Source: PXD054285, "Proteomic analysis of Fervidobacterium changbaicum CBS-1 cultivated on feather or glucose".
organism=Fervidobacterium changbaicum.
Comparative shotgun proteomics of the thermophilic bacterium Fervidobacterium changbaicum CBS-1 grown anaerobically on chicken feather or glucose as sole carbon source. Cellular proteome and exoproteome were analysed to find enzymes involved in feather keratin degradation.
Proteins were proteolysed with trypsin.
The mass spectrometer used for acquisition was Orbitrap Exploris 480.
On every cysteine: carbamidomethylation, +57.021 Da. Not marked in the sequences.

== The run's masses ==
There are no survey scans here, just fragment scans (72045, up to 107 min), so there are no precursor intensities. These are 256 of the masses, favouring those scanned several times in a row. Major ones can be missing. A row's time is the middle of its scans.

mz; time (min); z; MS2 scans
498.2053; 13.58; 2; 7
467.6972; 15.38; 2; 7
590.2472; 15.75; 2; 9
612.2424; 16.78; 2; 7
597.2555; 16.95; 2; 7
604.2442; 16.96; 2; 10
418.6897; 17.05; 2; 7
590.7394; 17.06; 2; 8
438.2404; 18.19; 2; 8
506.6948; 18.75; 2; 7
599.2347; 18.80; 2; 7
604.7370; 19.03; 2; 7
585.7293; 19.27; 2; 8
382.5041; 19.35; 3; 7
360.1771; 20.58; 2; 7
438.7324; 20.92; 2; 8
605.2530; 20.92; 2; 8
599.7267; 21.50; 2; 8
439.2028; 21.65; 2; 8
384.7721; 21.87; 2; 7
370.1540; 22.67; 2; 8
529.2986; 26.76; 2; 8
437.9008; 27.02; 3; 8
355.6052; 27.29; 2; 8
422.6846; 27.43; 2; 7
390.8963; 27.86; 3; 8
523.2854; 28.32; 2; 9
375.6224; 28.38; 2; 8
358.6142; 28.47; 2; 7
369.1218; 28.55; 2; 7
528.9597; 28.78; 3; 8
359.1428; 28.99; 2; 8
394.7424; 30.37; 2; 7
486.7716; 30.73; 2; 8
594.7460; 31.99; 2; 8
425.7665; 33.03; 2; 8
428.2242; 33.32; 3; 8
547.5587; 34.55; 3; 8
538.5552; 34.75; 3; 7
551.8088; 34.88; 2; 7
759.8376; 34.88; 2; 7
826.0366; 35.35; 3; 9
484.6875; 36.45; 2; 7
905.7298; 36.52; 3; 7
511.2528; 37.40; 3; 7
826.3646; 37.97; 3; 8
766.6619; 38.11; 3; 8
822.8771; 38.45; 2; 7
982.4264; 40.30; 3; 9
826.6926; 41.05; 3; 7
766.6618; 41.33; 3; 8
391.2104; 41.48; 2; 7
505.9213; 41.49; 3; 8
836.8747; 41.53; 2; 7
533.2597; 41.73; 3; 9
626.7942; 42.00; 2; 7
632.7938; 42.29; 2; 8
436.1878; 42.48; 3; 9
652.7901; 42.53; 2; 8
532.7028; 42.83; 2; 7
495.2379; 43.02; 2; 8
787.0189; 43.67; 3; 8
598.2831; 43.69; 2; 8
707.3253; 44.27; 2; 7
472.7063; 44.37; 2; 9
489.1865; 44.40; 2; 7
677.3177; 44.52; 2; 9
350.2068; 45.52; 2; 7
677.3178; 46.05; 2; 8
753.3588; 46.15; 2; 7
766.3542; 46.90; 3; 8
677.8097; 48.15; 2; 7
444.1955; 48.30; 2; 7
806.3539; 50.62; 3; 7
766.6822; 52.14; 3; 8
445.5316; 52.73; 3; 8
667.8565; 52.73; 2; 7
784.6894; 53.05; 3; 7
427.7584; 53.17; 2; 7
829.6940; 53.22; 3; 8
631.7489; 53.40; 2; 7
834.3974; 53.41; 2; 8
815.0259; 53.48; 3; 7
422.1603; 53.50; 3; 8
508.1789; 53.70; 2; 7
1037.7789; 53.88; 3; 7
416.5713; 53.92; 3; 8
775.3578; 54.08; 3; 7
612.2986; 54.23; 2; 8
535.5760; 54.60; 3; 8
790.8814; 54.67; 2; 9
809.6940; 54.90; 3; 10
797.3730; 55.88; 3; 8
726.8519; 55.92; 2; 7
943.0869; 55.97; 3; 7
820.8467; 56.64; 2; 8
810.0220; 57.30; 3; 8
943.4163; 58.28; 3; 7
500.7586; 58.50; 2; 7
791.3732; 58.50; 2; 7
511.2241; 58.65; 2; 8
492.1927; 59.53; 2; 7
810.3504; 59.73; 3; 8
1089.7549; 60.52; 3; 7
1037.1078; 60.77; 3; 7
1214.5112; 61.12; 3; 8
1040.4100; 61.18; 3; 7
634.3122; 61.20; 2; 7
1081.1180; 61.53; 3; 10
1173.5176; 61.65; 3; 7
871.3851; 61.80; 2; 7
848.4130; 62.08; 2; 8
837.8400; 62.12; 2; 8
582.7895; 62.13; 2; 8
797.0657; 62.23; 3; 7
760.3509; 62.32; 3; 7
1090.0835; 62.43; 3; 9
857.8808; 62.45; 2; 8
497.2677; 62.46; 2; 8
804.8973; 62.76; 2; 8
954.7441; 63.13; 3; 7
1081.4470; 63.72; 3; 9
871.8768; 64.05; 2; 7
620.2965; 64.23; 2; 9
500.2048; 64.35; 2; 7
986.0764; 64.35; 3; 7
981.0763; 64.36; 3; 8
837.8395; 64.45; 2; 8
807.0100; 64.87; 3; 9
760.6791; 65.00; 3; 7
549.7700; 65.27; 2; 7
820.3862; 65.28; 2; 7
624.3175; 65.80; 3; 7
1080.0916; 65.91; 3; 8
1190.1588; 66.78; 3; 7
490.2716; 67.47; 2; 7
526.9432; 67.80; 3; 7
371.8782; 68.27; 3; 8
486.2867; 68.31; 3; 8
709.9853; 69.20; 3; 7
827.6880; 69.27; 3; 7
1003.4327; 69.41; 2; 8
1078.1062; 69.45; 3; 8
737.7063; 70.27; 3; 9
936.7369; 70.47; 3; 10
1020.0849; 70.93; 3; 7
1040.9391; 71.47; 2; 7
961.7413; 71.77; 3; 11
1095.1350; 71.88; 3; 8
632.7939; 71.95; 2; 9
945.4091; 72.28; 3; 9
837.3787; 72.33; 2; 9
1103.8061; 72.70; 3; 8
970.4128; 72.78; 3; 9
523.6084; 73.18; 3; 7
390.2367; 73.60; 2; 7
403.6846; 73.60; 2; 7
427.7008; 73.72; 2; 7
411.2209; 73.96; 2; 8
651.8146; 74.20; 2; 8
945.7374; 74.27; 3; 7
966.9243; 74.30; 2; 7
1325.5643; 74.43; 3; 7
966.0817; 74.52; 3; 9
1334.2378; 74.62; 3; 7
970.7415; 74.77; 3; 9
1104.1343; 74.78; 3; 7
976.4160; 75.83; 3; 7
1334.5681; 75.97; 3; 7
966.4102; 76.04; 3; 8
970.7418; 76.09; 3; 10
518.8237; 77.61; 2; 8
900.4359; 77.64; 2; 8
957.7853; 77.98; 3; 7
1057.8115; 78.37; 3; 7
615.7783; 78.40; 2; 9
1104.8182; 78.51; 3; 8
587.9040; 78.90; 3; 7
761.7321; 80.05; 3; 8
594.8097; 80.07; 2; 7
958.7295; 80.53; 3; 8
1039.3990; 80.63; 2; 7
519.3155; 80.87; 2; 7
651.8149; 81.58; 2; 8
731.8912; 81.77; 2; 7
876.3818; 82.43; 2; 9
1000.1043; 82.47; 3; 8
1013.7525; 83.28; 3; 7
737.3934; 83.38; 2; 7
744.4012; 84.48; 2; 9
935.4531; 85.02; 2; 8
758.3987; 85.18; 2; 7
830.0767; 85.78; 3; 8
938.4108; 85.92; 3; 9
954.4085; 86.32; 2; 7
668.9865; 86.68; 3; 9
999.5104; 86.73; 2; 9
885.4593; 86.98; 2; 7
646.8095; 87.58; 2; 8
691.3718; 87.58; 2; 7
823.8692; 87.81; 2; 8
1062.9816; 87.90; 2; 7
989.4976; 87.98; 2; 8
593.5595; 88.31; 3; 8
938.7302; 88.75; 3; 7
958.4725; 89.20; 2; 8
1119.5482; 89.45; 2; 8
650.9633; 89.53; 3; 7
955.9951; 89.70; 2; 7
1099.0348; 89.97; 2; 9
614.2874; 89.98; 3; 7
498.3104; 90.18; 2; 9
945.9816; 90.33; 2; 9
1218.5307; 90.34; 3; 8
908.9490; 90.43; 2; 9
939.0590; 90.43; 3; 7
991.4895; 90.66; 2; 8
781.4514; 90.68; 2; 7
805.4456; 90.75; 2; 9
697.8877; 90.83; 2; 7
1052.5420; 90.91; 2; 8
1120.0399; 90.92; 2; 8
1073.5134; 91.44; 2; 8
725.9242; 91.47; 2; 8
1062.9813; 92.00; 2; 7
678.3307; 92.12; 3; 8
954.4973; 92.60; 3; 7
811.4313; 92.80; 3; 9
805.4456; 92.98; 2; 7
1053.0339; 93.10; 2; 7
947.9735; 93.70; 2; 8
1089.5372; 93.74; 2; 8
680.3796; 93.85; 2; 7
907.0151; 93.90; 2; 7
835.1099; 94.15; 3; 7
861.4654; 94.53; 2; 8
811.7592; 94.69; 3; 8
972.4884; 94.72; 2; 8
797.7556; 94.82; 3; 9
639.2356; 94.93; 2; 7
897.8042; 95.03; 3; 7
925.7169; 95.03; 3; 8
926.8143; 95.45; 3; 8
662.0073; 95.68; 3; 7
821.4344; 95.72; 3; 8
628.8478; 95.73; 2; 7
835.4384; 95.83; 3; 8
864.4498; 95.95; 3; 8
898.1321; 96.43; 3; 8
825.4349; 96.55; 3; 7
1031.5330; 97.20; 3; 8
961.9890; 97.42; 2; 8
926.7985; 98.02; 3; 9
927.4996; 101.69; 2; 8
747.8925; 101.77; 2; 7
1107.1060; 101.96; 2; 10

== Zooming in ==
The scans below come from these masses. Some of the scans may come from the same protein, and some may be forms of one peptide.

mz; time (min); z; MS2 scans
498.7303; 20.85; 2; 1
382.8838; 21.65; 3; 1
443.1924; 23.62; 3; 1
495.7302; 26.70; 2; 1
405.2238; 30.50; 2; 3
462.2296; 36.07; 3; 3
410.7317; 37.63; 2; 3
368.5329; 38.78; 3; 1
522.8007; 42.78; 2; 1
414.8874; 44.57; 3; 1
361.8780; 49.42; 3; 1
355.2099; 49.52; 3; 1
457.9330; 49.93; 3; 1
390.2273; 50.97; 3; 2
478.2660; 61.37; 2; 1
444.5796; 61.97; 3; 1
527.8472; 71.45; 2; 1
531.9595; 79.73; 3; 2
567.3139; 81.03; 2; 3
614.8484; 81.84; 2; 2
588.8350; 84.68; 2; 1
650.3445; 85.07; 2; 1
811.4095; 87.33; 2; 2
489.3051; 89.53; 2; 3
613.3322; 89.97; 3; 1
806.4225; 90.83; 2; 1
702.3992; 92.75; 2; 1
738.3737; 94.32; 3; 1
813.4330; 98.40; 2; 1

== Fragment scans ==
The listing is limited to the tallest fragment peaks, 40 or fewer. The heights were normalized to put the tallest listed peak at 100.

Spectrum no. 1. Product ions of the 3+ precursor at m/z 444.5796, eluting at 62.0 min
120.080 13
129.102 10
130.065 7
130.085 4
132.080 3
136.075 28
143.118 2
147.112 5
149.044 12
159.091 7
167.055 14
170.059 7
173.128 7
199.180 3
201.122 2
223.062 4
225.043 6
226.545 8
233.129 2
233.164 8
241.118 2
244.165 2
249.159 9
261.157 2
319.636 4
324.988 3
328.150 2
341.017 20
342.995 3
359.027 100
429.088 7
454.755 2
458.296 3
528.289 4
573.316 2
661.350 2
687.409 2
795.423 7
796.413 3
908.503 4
Peak annotations: 147.112 (y1), 795.423 (y6), 908.503 (y7), 454.755 (y7++), 528.289 (y8++), 129.102 (y1-H2O), 130.085 (y1-NH3), 249.159 (a2), 120.080 (immonium F), 136.075 (immonium Y)
Interpretation: YIFIDKEYLK
Confidence in the match: probable, 90%
Alternative assignments: none

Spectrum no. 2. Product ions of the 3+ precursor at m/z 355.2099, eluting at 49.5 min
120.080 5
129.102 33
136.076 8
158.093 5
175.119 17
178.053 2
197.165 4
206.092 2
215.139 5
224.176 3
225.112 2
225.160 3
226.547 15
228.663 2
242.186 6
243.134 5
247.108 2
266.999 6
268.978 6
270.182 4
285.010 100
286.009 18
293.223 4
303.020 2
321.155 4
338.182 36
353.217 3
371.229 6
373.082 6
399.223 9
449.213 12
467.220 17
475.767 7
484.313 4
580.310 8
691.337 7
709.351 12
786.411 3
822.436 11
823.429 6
Peak annotations: 175.119 (y1), 338.182 (y2), 467.220 (y3), 580.310 (y4), 709.351 (y5), 822.436 (y6), 475.767 (y7++), 242.186 (b2), 484.313 (b4), 158.093 (y1-NH3), 321.155 (y2-NH3), 449.213 (y3-H2O), 225.112 (y3-H2O++), 691.337 (y5-H2O), 224.176 (b2-H2O), 225.160 (b2-NH3), 353.217 (int KLE-H2O), 371.229 (int KLE), 136.076 (immonium Y)
Interpretation: IKLELEYR
Confidence in the match: secure, 99%
Alternative assignments: none

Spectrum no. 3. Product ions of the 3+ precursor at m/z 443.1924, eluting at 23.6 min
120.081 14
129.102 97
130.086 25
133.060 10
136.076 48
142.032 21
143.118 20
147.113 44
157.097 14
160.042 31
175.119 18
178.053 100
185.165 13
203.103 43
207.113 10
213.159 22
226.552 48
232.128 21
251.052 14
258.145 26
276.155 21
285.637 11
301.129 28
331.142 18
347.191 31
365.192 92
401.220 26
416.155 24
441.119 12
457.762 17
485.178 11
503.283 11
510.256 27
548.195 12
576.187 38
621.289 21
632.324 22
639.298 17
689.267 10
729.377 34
Peak annotations: 147.113 (y1), 276.155 (y2), 347.191 (y3), 510.256 (y4), 639.298 (y5), 301.129 (b2), 416.155 (b3), 576.187 (b4), 689.267 (b5), 129.102 (y1-H2O), 130.086 (y1-NH3), 258.145 (y2-H2O), 621.289 (y5-H2O), 548.195 (a4), 136.076 (immonium Y)
Interpretation: YHDCIEYAEK
Confidence in the match: secure, 99%
Alternative assignments: none

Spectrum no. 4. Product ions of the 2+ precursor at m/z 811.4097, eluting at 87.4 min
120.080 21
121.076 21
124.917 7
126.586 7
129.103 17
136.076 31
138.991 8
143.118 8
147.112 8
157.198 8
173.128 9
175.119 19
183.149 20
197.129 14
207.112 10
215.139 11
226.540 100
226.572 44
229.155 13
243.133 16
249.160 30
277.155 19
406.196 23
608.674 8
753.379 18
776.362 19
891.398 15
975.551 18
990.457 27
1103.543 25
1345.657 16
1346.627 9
Peak annotations: 175.119 (y1), 776.362 (y6), 891.398 (y7), 990.457 (y8), 1103.543 (y9), 1345.657 (y11), 277.155 (b2), 406.196 (b3), 249.160 (a2), 136.076 (immonium Y)
Interpretation: YLEILVDTSSYYR
Confidence in the match: secure, 99%
Alternative assignments: none

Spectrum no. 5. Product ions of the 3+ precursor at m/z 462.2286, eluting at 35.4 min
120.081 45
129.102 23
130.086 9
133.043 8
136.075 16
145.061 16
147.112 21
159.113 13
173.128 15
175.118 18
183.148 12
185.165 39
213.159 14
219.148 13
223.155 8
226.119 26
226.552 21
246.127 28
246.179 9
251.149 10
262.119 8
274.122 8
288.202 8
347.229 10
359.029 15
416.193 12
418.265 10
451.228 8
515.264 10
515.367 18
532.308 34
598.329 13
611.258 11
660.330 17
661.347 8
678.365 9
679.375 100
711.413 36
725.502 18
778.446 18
Peak annotations: 175.118 (y1), 288.202 (y2), 660.330 (y5), 251.149 (b2), 451.228 (b4), 226.119 (b4++), 611.258 (b5), 223.155 (a2), 133.043 (immonium C(cam))
Interpretation: HIAECINEEIR via the M+1 peak
Confidence in the match: probable, 90%
Alternative assignments: none

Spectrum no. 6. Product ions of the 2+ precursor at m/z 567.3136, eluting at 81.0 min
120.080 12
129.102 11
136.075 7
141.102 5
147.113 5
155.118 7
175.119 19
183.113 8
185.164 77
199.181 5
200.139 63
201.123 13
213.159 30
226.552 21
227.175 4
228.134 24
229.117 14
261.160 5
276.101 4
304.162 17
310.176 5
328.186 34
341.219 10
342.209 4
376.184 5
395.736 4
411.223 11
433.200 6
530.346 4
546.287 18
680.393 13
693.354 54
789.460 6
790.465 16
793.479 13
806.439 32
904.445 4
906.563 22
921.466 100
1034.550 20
Peak annotations: 175.119 (y1), 304.162 (y2), 433.200 (y3), 546.287 (y4), 693.354 (y5), 806.439 (y6), 921.466 (y7), 1034.550 (y8), 213.159 (b2), 328.186 (b3), 904.445 (y7-NH3), 310.176 (b3-H2O), 185.164 (a2), 201.123 (int LD-CO), 229.117 (int LD), 261.160 (int IF), 376.184 (int DIF), 120.080 (immonium F)
Interpretation: VLDIFLEER
Confidence in the match: secure, 99%
Alternative assignments: none
Likely co-fragmented peptide: NILLLGVTYK/2 at m/z 567.35, with 147.113 (y1), 228.134 (b2), 341.219 (b3), 411.223 (y3), 680.393 (y6), 793.479 (y7), 906.563 (y8)

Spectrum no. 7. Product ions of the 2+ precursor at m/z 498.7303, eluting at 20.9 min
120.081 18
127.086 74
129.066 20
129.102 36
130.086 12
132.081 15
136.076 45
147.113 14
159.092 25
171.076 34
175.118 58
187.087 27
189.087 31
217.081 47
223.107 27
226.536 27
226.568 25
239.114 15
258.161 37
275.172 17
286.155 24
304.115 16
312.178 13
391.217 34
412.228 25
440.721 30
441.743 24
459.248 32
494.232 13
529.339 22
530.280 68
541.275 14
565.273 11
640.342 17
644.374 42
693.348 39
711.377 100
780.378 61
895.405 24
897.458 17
Peak annotations: 175.118 (y1), 312.178 (y2), 459.248 (y3), 530.280 (y4), 693.348 (y5), 780.378 (y6), 895.405 (y7), 217.081 (b2), 304.115 (b3), 189.087 (a2), 120.081 (immonium F), 136.076 (immonium Y)
Interpretation: TDSYAFHR
Confidence in the match: secure, 99%
Alternative assignments: none

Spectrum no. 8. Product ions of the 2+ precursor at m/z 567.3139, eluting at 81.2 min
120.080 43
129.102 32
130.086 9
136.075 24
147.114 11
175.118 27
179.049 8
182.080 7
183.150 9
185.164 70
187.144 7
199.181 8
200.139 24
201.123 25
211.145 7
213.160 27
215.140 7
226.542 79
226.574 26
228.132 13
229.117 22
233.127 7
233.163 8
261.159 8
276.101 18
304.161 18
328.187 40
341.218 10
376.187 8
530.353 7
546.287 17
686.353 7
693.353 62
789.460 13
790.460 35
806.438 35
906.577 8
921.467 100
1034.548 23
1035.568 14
The same precursor as scan 6 and at about the same time. Shared peaks include that scan's b3, y1, y2, y4, y5, y6, y7 and y8.
Peak annotations: 175.118 (y1), 304.161 (y2), 546.287 (y4), 693.353 (y5), 806.438 (y6), 921.467 (y7), 1034.548 (y8), 213.160 (b2), 328.187 (b3), 185.164 (a2), 201.123 (int LD-CO), 229.117 (int LD), 233.163 (int IF-CO), 261.159 (int IF), 376.187 (int DIF), 120.080 (immonium F)
Interpretation: VLDIFLEER
Confidence in the match: secure, 99%
Alternative assignments: none

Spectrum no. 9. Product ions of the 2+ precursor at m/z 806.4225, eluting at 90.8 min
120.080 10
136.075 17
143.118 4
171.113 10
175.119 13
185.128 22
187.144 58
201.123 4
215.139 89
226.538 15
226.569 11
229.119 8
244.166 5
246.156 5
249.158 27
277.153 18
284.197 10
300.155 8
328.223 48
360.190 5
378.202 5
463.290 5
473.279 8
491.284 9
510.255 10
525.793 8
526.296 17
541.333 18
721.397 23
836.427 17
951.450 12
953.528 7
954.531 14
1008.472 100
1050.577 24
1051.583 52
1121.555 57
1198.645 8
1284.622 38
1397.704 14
Peak annotations: 175.119 (y1), 246.156 (y2), 473.279 (y4), 721.397 (y6), 836.427 (y7), 951.450 (y8), 1008.472 (y9), 1121.555 (y10), 1284.622 (y11), 1397.704 (y12), 215.139 (b2), 328.223 (b3), 491.284 (b4), 187.144 (a2), 463.290 (a4), 143.118 (int IG-CO), 171.113 (int IG), 249.158 (int LY-CO), 277.153 (int LY), 120.080 (immonium F), 136.075 (immonium Y)
Interpretation: TLLYIGDDFTNIAR
Confidence in the match: secure, 99%
Alternative assignments: none
Likely co-fragmented peptide: IAVEFPPSIDPLSPK/2 at m/z 805.45, with 185.128 (b2), 244.166 (y2), 284.197 (b3), 541.333 (y5), 953.528 (y9), 954.531 (b9), 1050.577 (y10)

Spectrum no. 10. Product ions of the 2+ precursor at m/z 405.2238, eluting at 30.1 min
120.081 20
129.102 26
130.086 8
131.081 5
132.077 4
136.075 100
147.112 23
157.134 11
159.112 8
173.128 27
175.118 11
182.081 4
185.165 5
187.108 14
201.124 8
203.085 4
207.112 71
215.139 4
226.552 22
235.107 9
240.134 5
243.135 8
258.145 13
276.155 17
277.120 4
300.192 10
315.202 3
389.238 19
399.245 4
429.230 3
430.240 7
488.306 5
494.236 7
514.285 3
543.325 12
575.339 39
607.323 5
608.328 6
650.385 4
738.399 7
Peak annotations: 147.112 (y1), 276.155 (y2), 389.238 (y3), 488.306 (y4), 575.339 (y5), 738.399 (y6), 235.107 (b2), 129.102 (y1-H2O), 130.086 (y1-NH3), 258.145 (y2-H2O), 207.112 (a2), 159.112 (int SV-CO), 187.108 (int SV), 215.139 (int LE-CO), 243.135 (int LE), 300.192 (int SVL), 429.230 (int SVLE), 136.075 (immonium Y)
Interpretation: AYSVLEK
Confidence in the match: secure, 99%
Alternative assignments: none

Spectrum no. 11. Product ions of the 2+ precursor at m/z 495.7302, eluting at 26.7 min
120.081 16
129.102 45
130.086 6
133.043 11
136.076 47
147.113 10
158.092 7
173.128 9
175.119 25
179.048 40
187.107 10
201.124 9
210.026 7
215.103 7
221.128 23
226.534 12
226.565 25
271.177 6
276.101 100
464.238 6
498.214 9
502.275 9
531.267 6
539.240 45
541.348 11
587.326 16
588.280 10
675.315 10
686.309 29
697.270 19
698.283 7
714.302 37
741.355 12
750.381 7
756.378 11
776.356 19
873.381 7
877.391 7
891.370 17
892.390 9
Peak annotations: 175.119 (y1), 588.280 (y4), 675.315 (y5), 776.356 (y6), 891.370 (y7), 215.103 (b2), 158.092 (y1-NH3), 873.381 (y7-H2O), 187.107 (a2), 136.076 (immonium Y)
Interpretation: VDTSSYYR
Confidence in the match: secure, 99%
Alternative assignments: none

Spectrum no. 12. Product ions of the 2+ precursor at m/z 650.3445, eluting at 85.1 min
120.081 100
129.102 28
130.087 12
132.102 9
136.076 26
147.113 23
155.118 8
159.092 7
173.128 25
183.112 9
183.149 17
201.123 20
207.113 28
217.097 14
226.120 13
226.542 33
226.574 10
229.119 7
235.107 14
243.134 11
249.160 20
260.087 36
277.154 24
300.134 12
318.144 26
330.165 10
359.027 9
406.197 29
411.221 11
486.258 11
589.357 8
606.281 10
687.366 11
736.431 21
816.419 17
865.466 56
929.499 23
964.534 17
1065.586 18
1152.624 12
Peak annotations: 147.113 (y1), 589.357 (y5), 736.431 (y6), 865.466 (y7), 964.534 (y8), 1065.586 (y9), 1152.624 (y10), 235.107 (b2), 129.102 (y1-H2O), 130.087 (y1-NH3), 217.097 (b2-H2O), 318.144 (b3-H2O), 207.113 (a2), 173.128 (int TV-CO), 183.112 (int TV-H2O), 201.123 (int TV), 229.119 (int VE), 243.134 (int EL), 330.165 (int TVE), 120.081 (immonium F)
Interpretation: FSTVEFSELIK
Confidence in the match: secure, 99%
Alternative assignments: none
Likely co-fragmented peptide: SGDILEYLYTK/2 at m/z 651.34, with 260.087 (b3), 411.221 (y3), 486.258 (b5), 816.419 (y6), 929.499 (y7)

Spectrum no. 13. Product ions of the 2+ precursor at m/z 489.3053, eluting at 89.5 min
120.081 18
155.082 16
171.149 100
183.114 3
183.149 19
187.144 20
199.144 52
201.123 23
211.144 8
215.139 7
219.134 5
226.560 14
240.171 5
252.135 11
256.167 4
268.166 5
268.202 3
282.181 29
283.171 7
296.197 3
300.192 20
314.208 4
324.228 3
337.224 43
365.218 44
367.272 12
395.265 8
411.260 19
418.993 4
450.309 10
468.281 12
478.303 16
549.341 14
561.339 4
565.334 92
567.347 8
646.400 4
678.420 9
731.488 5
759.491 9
Peak annotations: 219.134 (y2), 565.334 (y5), 283.171 (y5++), 678.420 (y6), 201.123 (b2), 300.192 (b3), 183.114 (b2-H2O), 282.181 (b3-H2O), 395.265 (b4-H2O), 120.081 (immonium F)
Interpretation: TVVLAFKSI
Confidence in the match: probable, 95%
Alternative assignments: none

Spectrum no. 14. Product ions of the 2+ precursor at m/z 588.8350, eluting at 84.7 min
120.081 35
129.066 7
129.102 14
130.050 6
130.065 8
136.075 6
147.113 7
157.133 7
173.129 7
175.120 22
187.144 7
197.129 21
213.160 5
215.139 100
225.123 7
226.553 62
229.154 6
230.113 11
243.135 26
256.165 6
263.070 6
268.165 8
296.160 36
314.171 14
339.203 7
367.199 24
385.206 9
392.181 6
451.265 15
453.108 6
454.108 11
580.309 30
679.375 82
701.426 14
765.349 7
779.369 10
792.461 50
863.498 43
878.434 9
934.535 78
Peak annotations: 175.120 (y1), 451.265 (y3), 580.309 (y4), 679.375 (y5), 792.461 (y6), 863.498 (y7), 934.535 (y8), 243.135 (b2), 314.171 (b3), 385.206 (b4), 225.123 (b2-H2O), 296.160 (b3-H2O), 367.199 (b4-H2O), 215.139 (a2), 213.160 (int IV), 256.165 (int IAA), 392.181 (int VEY), 136.075 (immonium Y)
Interpretation: EIAAIVEYLR
Confidence in the match: secure, 99%
Alternative assignments: none

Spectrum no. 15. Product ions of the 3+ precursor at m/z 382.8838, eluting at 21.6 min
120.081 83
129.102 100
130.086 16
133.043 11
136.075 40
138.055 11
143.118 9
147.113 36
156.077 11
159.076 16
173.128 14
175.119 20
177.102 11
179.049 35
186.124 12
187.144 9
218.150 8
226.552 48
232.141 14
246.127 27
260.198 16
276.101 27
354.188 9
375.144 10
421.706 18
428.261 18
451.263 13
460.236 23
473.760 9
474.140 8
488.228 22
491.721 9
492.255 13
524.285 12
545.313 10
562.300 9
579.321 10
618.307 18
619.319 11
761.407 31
Peak annotations: 147.113 (y1), 260.198 (y2), 187.144 (y3++), 761.407 (y7), 473.760 (y9++), 524.285 (y10++), 129.102 (y1-H2O), 130.086 (y1-NH3), 492.255 (b10-NH3++), 173.128 (a2)
Interpretation: VTGKDGESILK
Confidence in the match: secure, 99%
Alternative assignments: none

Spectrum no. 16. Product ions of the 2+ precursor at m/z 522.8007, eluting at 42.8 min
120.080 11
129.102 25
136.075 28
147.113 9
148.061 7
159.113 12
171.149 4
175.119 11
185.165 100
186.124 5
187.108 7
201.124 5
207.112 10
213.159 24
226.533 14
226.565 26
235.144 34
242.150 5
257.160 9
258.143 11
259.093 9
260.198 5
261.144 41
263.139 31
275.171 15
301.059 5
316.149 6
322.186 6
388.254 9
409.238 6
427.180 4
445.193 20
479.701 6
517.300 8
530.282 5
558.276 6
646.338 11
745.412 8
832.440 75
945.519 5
Peak annotations: 147.113 (y1), 275.171 (y2), 388.254 (y3), 517.300 (y4), 646.338 (y5), 745.412 (y6), 832.440 (y7), 945.519 (y8), 213.159 (b2), 129.102 (y1-H2O), 257.160 (y2-H2O), 258.143 (y2-NH3), 185.165 (a2), 159.113 (int SV-CO), 187.108 (int SV), 201.124 (int IS), 242.150 (int IQ), 259.093 (int EE), 316.149 (int SVE), 445.193 (int SVEE)
Interpretation: VISVEEIQK
Confidence in the match: secure, 99%
Alternative assignments: none

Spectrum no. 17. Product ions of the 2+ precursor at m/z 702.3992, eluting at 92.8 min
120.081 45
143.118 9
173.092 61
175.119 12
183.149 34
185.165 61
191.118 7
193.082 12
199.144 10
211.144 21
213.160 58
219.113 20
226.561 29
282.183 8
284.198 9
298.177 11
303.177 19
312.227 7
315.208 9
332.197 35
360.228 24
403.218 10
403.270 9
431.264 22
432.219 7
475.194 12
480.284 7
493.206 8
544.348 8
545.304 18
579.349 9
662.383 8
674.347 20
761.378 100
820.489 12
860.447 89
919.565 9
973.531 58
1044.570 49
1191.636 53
Peak annotations: 175.119 (y1), 303.177 (y2), 432.219 (y3), 545.304 (y4), 674.347 (y5), 761.378 (y6), 860.447 (y7), 973.531 (y8), 1044.570 (y9), 1191.636 (y10), 213.160 (b2), 360.228 (b3), 431.264 (b4), 544.348 (b5), 185.165 (a2), 403.270 (a4), 191.118 (int FA-CO), 219.113 (int FA), 284.198 (int ALV), 332.197 (int LFA), 120.081 (immonium F)
Interpretation: VLFALVSEIEQR
Confidence in the match: secure, 99%
Alternative assignments: none

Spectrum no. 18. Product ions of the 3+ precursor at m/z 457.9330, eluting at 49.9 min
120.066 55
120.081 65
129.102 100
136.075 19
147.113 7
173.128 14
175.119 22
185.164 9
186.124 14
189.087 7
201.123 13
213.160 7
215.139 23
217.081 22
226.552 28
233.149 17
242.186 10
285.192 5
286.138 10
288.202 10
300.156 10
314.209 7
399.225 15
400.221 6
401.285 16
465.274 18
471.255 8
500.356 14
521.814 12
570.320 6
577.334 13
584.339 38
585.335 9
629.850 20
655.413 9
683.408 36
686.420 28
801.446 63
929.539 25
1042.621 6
Peak annotations: 175.119 (y1), 288.202 (y2), 401.285 (y3), 500.356 (y4), 686.420 (y6), 801.446 (y7), 929.539 (y8), 465.274 (y8++), 1042.621 (y9), 521.814 (y9++), 629.850 (y11++), 201.123 (b2), 577.334 (y10-H2O++), 173.128 (a2), 286.138 (int GEV), 399.225 (int GEVL)
Interpretation: LSELKDGEVLIR
Confidence in the match: secure, 99%
Alternative assignments: none

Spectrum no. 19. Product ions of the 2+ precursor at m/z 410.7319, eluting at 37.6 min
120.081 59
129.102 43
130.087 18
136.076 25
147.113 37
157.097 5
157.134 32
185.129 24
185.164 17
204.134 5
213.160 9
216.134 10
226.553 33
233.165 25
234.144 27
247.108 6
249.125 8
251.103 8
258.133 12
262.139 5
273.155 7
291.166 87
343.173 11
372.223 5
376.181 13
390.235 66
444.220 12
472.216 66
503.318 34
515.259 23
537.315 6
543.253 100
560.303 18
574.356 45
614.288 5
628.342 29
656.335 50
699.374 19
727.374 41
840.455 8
Peak annotations: 147.113 (y1), 560.303 (y5), 376.181 (b3), 129.102 (y1-H2O), 130.087 (y1-NH3), 472.216 (b4-H2O), 543.253 (b5-H2O), 656.335 (b6-H2O), 233.165 (a2), 120.081 (immonium F)
Interpretation: FIDNAIK
Confidence in the match: outside chance, 35%
Alternative assignments: LVAEFNK - outside chance, 15%; IFDIANK - outside chance, 5%; another sequence or form - uncertain, 45%

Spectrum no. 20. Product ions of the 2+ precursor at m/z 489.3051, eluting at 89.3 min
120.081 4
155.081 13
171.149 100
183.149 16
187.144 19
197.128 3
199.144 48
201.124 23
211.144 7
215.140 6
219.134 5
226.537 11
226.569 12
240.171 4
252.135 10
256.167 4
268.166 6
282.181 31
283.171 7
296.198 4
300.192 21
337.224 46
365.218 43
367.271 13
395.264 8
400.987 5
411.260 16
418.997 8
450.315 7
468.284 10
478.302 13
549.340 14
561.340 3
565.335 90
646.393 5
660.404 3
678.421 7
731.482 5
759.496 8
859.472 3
The same precursor as scan 13 and at about the same time. Shared peaks include scan 13's b2, b3, y2, y5, y5++ and y6.
Peak annotations: 219.134 (y2), 565.335 (y5), 283.171 (y5++), 678.421 (y6), 201.124 (b2), 300.192 (b3), 660.404 (y6-H2O), 282.181 (b3-H2O), 395.264 (b4-H2O), 120.081 (immonium F)
Interpretation: TVVLAFKSI
Confidence in the match: probable, 95%
Alternative assignments: none

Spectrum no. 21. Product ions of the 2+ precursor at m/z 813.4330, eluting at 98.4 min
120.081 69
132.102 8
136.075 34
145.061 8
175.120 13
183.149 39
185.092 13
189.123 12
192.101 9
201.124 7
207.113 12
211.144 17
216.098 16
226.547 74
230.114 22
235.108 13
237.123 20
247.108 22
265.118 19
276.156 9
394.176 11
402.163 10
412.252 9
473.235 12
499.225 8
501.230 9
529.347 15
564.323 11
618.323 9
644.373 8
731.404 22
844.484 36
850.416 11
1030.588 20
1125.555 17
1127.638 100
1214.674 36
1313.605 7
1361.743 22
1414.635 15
Peak annotations: 175.120 (y1), 529.347 (y4), 644.373 (y5), 731.404 (y6), 844.484 (y7), 1030.588 (y9), 1127.638 (y10), 564.323 (y10++), 1214.674 (y11), 1361.743 (y12), 265.118 (b2), 499.225 (b4), 247.108 (b2-H2O), 394.176 (b3-H2O), 237.123 (a2), 185.092 (int SP), 201.124 (int LS), 207.113 (int FS-CO), 235.108 (int FS), 120.081 (immonium F), 136.075 (immonium Y)
Interpretation: YTFSPSVLSDILQR
Confidence in the match: secure, 99%
Alternative assignments: none

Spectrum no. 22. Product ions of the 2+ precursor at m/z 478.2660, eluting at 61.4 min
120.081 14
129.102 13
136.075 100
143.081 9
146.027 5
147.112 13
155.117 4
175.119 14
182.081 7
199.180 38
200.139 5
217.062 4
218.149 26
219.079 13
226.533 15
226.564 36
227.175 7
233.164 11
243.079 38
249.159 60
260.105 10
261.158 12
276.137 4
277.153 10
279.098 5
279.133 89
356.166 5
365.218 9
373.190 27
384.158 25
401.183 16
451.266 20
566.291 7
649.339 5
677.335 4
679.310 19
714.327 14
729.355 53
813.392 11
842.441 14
Peak annotations: 175.119 (y1), 451.266 (y3), 566.291 (y4), 729.355 (y5), 842.441 (y6), 227.175 (b2), 199.180 (a2), 136.075 (immonium Y)
Interpretation: IIYDYLR
Confidence in the match: secure, 98%
Alternative assignments: none

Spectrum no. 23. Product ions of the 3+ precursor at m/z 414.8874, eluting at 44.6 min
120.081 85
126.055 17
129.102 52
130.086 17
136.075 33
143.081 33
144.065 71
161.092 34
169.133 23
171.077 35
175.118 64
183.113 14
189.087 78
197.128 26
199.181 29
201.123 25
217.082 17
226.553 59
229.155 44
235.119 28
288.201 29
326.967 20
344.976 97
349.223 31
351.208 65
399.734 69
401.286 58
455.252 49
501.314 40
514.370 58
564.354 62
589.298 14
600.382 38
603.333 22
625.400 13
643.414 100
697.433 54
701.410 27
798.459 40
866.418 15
Peak annotations: 175.118 (y1), 288.201 (y2), 401.286 (y3), 564.354 (y4), 701.410 (y5), 351.208 (y5++), 798.459 (y6), 399.734 (y6++), 217.082 (b2), 455.252 (y7-H2O++), 189.087 (a2), 136.075 (immonium Y)
Interpretation: DTVEPHYLIR
Confidence in the match: secure, 99%
Alternative assignments: none

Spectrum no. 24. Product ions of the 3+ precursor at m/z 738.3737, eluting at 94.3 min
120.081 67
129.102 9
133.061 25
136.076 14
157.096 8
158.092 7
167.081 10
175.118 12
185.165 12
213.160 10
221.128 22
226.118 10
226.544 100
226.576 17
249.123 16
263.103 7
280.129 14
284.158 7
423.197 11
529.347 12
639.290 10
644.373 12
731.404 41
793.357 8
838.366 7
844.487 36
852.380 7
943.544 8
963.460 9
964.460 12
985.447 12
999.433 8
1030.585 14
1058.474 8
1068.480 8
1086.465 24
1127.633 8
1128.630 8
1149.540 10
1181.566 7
Relative to scan 21, the neutral mass is about 587.25 Da heavier. Shared peaks include scan 21's y1, y4, y5, y6, y7, y9 and y10. Shifted by that mass: scan 21's b4 to 1086.465 (b9 here).
Peak annotations: 175.118 (y1), 529.347 (y4), 644.373 (y5), 731.404 (y6), 844.487 (y7), 943.544 (y8), 1030.585 (y9), 1127.633 (y10), 999.433 (b8), 1086.465 (b9), 158.092 (a2), 1058.474 (a9), 185.165 (int VL-CO), 213.160 (int VL), 221.128 (int TF-CO), 249.123 (int TF), 284.158 (int PSV), 120.081 (immonium F), 136.076 (immonium Y), 1128.630 (y10 iso1)
Interpretation: NAMDRYTFSPSVLSDILQR
Confidence in the match: secure, 99%
Alternative assignments: none

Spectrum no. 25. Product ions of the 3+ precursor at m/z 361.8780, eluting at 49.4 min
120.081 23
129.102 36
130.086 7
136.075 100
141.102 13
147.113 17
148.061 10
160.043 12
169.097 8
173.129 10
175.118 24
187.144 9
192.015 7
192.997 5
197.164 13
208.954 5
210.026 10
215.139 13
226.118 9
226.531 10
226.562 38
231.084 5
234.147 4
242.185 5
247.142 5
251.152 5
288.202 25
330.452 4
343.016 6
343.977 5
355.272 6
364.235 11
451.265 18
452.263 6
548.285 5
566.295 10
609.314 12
Compared with scan 22, the neutral mass is about 128.09 Da heavier. The peaks in common include that scan's y1, y3 and y4. Moved by the same mass: scan 22's b2 to 355.272 (b3 here).
Peak annotations: 175.118 (y1), 288.202 (y2), 451.265 (y3), 566.295 (y4), 242.185 (b2), 355.272 (b3), 548.285 (y4-H2O), 136.075 (immonium Y)
Interpretation: KIIYDYLR
Confidence in the match: secure, 99%
Alternative assignments: none

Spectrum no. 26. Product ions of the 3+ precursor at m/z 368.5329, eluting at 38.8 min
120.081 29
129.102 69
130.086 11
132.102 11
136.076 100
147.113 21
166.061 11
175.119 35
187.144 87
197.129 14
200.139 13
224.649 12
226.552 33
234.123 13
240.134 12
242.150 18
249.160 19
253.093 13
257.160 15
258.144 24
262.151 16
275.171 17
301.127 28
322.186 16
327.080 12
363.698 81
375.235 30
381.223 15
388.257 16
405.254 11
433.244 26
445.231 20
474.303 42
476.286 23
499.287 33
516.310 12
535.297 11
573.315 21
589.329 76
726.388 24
Peak annotations: 175.119 (y1), 262.151 (y2), 375.235 (y3), 474.303 (y4), 589.329 (y5), 726.388 (y6), 363.698 (y6++), 445.231 (y7++), 197.129 (b2-H2O), 187.144 (a2), 253.093 (int HD), 136.076 (immonium Y)
Interpretation: TLYHDVLSR
Confidence in the match: secure, 99%
Alternative assignments: none

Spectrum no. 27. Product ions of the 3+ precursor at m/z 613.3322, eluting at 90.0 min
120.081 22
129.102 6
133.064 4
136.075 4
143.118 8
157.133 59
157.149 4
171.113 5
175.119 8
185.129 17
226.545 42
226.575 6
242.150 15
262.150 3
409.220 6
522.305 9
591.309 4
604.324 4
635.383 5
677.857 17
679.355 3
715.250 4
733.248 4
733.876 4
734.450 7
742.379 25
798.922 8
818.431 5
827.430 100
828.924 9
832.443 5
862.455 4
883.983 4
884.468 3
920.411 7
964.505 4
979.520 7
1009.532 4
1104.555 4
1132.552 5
Peak annotations: 175.119 (y1), 262.150 (y2), 409.220 (y3), 522.305 (y4), 635.383 (y5), 734.450 (y6), 964.505 (y8), 604.324 (y10++), 677.857 (y11++), 742.379 (y12++), 798.922 (y13++), 827.430 (y14++), 883.983 (y15++), 185.129 (b2), 242.150 (b3), 832.443 (b15++), 733.876 (y12-NH3++), 818.431 (y14-H2O++), 157.133 (a2), 143.118 (int LG-CO), 171.113 (int LG), 120.081 (immonium F)
Interpretation: ALGLEFSRDDVLLFSR
Confidence in the match: secure, 99%
Alternative assignments: none

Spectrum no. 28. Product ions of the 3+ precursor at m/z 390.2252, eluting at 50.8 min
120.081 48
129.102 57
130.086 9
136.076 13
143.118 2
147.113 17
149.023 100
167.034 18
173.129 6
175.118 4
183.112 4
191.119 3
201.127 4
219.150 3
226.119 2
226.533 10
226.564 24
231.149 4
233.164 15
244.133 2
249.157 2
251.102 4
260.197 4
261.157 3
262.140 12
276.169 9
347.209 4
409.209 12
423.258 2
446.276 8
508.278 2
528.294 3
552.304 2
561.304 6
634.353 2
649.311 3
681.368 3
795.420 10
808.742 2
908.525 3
Against scan 1, the neutral mass is about 163.06 Da lighter. Recurring here: scan 1's y1, y6 and y8++.
Peak annotations: 147.113 (y1), 260.197 (y2), 423.258 (y3), 552.304 (y4), 795.420 (y6), 908.525 (y7), 528.294 (y8++), 261.157 (b2), 129.102 (y1-H2O), 130.086 (y1-NH3), 233.164 (a2), 120.081 (immonium F), 136.076 (immonium Y)
Interpretation: IFIDKEYLK
Confidence in the match: secure, 99%
Alternative assignments: none

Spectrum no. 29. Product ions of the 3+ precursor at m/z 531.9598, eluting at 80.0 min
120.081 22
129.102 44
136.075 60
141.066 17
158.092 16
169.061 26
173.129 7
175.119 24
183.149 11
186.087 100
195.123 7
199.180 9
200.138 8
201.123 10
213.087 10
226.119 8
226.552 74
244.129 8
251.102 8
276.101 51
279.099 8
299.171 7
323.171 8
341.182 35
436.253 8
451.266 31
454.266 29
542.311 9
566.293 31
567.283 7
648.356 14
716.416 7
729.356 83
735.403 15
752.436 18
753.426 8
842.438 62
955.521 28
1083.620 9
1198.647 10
Relative to scan 25, the neutral mass is about 510.25 Da heavier. The peaks in common include scan 25's y1, y3 and y4. Shifted by that mass: that scan's b2 to 752.436 (b7 here).
Peak annotations: 175.119 (y1), 451.266 (y3), 566.293 (y4), 729.356 (y5), 842.438 (y6), 955.521 (y7), 1083.620 (y8), 542.311 (y8++), 1198.647 (y9), 648.356 (y10++), 186.087 (b2), 299.171 (b3), 752.436 (b7), 169.061 (b2-NH3), 735.403 (b7-NH3), 158.092 (a2), 213.087 (int PD), 244.129 (int DK), 251.102 (int YD-CO), 279.099 (int YD), 341.182 (int PDK), 454.266 (int LPDK), 136.075 (immonium Y)
Interpretation: ANLPDKIIYDYLR
Confidence in the match: secure, 99%
Alternative assignments: none

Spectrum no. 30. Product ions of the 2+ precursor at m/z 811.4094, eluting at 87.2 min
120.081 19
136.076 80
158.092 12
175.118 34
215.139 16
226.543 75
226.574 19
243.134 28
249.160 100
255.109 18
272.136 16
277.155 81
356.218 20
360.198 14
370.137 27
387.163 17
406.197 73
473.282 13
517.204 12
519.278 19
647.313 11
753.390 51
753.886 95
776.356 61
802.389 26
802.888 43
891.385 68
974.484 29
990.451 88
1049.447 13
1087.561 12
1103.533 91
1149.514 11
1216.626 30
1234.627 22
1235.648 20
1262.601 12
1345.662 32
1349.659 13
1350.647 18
The same precursor as scan 4 and at about the same time. The peaks in common include scan 4's b2, b3, y1, y6, y7, y8, y9 and y11.
Peak annotations: 175.118 (y1), 776.356 (y6), 891.385 (y7), 990.451 (y8), 1103.533 (y9), 1216.626 (y10), 1345.662 (y11), 277.155 (b2), 406.197 (b3), 519.278 (b4), 158.092 (y1-NH3), 249.160 (a2), 802.888 (prec-NH3++), 215.139 (int LE-CO), 243.134 (int LE), 356.218 (int LEI), 136.076 (immonium Y)
Interpretation: YLEILVDTSSYYR
Confidence in the match: secure, 99%
Alternative assignments: none

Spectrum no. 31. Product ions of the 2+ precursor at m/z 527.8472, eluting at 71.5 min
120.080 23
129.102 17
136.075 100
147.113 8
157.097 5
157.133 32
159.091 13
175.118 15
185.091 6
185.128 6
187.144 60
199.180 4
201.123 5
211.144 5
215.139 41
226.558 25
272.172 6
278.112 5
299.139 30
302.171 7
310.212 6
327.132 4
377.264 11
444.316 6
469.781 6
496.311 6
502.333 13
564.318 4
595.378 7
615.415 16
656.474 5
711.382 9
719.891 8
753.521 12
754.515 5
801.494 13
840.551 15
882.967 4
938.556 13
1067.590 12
Peak annotations: 147.113 (y1), 444.316 (y4), 656.474 (y6), 753.521 (y7), 377.264 (y7++), 840.551 (y8), 215.139 (b2), 302.171 (b3), 129.102 (y1-H2O), 187.144 (a2), 310.212 (int PLV)
Interpretation: TLSPLVVVVK
Confidence in the match: secure, 99%
Alternative assignments: none

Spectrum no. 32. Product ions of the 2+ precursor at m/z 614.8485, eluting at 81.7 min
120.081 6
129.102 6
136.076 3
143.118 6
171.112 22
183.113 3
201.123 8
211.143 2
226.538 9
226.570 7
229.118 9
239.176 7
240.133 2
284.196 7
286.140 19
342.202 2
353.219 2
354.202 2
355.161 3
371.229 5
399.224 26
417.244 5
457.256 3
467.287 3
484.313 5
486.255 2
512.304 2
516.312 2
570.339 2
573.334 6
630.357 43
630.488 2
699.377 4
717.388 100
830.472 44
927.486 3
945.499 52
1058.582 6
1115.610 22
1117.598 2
Peak annotations: 717.388 (y6), 830.472 (y7), 1058.582 (y9), 1115.610 (y10), 171.112 (b2), 286.140 (b3), 399.224 (b4), 512.304 (b5), 699.377 (y6-H2O), 143.118 (a2), 371.229 (a4), 484.313 (a5), 201.123 (int DL-CO), 229.118 (int DL), 284.196 (int LLG), 342.202 (int DLL)
Interpretation: LGDLLLGDEKR
Confidence in the match: secure, 99%
Alternative assignments: none

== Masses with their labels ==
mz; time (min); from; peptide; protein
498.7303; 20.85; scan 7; TDSYAFHR; GGDEF domain-containing protein (A0ABX5QQD4)
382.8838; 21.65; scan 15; VTGKDGESILK; GGDEF domain-containing protein (A0ABX5QQD4)
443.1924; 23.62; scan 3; YHDCIEYAEK; GGDEF domain-containing protein (A0ABX5QQD4)
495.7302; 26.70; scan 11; VDTSSYYR; GGDEF domain-containing protein (A0ABX5QQD4)
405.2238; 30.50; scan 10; AYSVLEK; GGDEF domain-containing protein (A0ABX5QQD4)
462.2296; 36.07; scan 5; HIAECINEEIR via the M+1 peak; GGDEF domain-containing protein (A0ABX5QQD4)
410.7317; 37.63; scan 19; FIDNAIK (only a guess); -
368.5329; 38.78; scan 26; TLYHDVLSR; GGDEF domain-containing protein (A0ABX5QQD4)
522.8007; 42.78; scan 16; VISVEEIQK; GGDEF domain-containing protein (A0ABX5QQD4)
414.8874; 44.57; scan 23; DTVEPHYLIR; GGDEF domain-containing protein (A0ABX5QQD4)
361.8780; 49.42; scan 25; KIIYDYLR; GGDEF domain-containing protein (A0ABX5QQD4)
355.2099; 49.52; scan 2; IKLELEYR; GGDEF domain-containing protein (A0ABX5QQD4)
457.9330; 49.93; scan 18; LSELKDGEVLIR; GGDEF domain-containing protein (A0ABX5QQD4)
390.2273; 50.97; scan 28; IFIDKEYLK; GGDEF domain-containing protein (A0ABX5QQD4)
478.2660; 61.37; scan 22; IIYDYLR; GGDEF domain-containing protein (A0ABX5QQD4)
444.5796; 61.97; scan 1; YIFIDKEYLK; GGDEF domain-containing protein (A0ABX5QQD4)
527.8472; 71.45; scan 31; TLSPLVVVVK; GGDEF domain-containing protein (A0ABX5QQD4)
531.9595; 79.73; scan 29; ANLPDKIIYDYLR; GGDEF domain-containing protein (A0ABX5QQD4)
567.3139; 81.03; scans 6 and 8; VLDIFLEER; GGDEF domain-containing protein (A0ABX5QQD4)
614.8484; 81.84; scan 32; LGDLLLGDEKR; GGDEF domain-containing protein (A0ABX5QQD4)
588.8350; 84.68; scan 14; EIAAIVEYLR; GGDEF domain-containing protein (A0ABX5QQD4)
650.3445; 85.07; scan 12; FSTVEFSELIK; GGDEF domain-containing protein (A0ABX5QQD4)
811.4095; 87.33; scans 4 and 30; YLEILVDTSSYYR; GGDEF domain-containing protein (A0ABX5QQD4)
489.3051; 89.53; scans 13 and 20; TVVLAFKSI; GGDEF domain-containing protein (A0ABX5QQD4)
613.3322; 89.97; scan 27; ALGLEFSRDDVLLFSR; GGDEF domain-containing protein (A0ABX5QQD4)
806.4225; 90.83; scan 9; TLLYIGDDFTNIAR; GGDEF domain-containing protein (A0ABX5QQD4)
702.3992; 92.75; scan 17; VLFALVSEIEQR; GGDEF domain-containing protein (A0ABX5QQD4)
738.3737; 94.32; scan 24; NAMDRYTFSPSVLSDILQR; GGDEF domain-containing protein (A0ABX5QQD4)
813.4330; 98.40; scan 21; YTFSPSVLSDILQR; GGDEF domain-containing protein (A0ABX5QQD4)

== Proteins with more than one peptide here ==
- Scans 1, 2, 3, 4, 5, 6, 7, 8, 9, 10, 11, 12, 13, 14, 15, 16, 17, 18, 20, 21, 22, 23, 24, 25, 26, 27, 28, 29, 30, 31 and 32: 28 peptides of GGDEF domain-containing protein (CBS1_02110, A0ABX5QQD4). These scans cover residues 20-30, 91-99, 107-116, 168-179, 190-202, 221-234, 244-254, 275-294, 307-315, 342-380, 403-413, 454-463, 467-492, 496-511, 521-552 and 586-594 of its 1212 residues.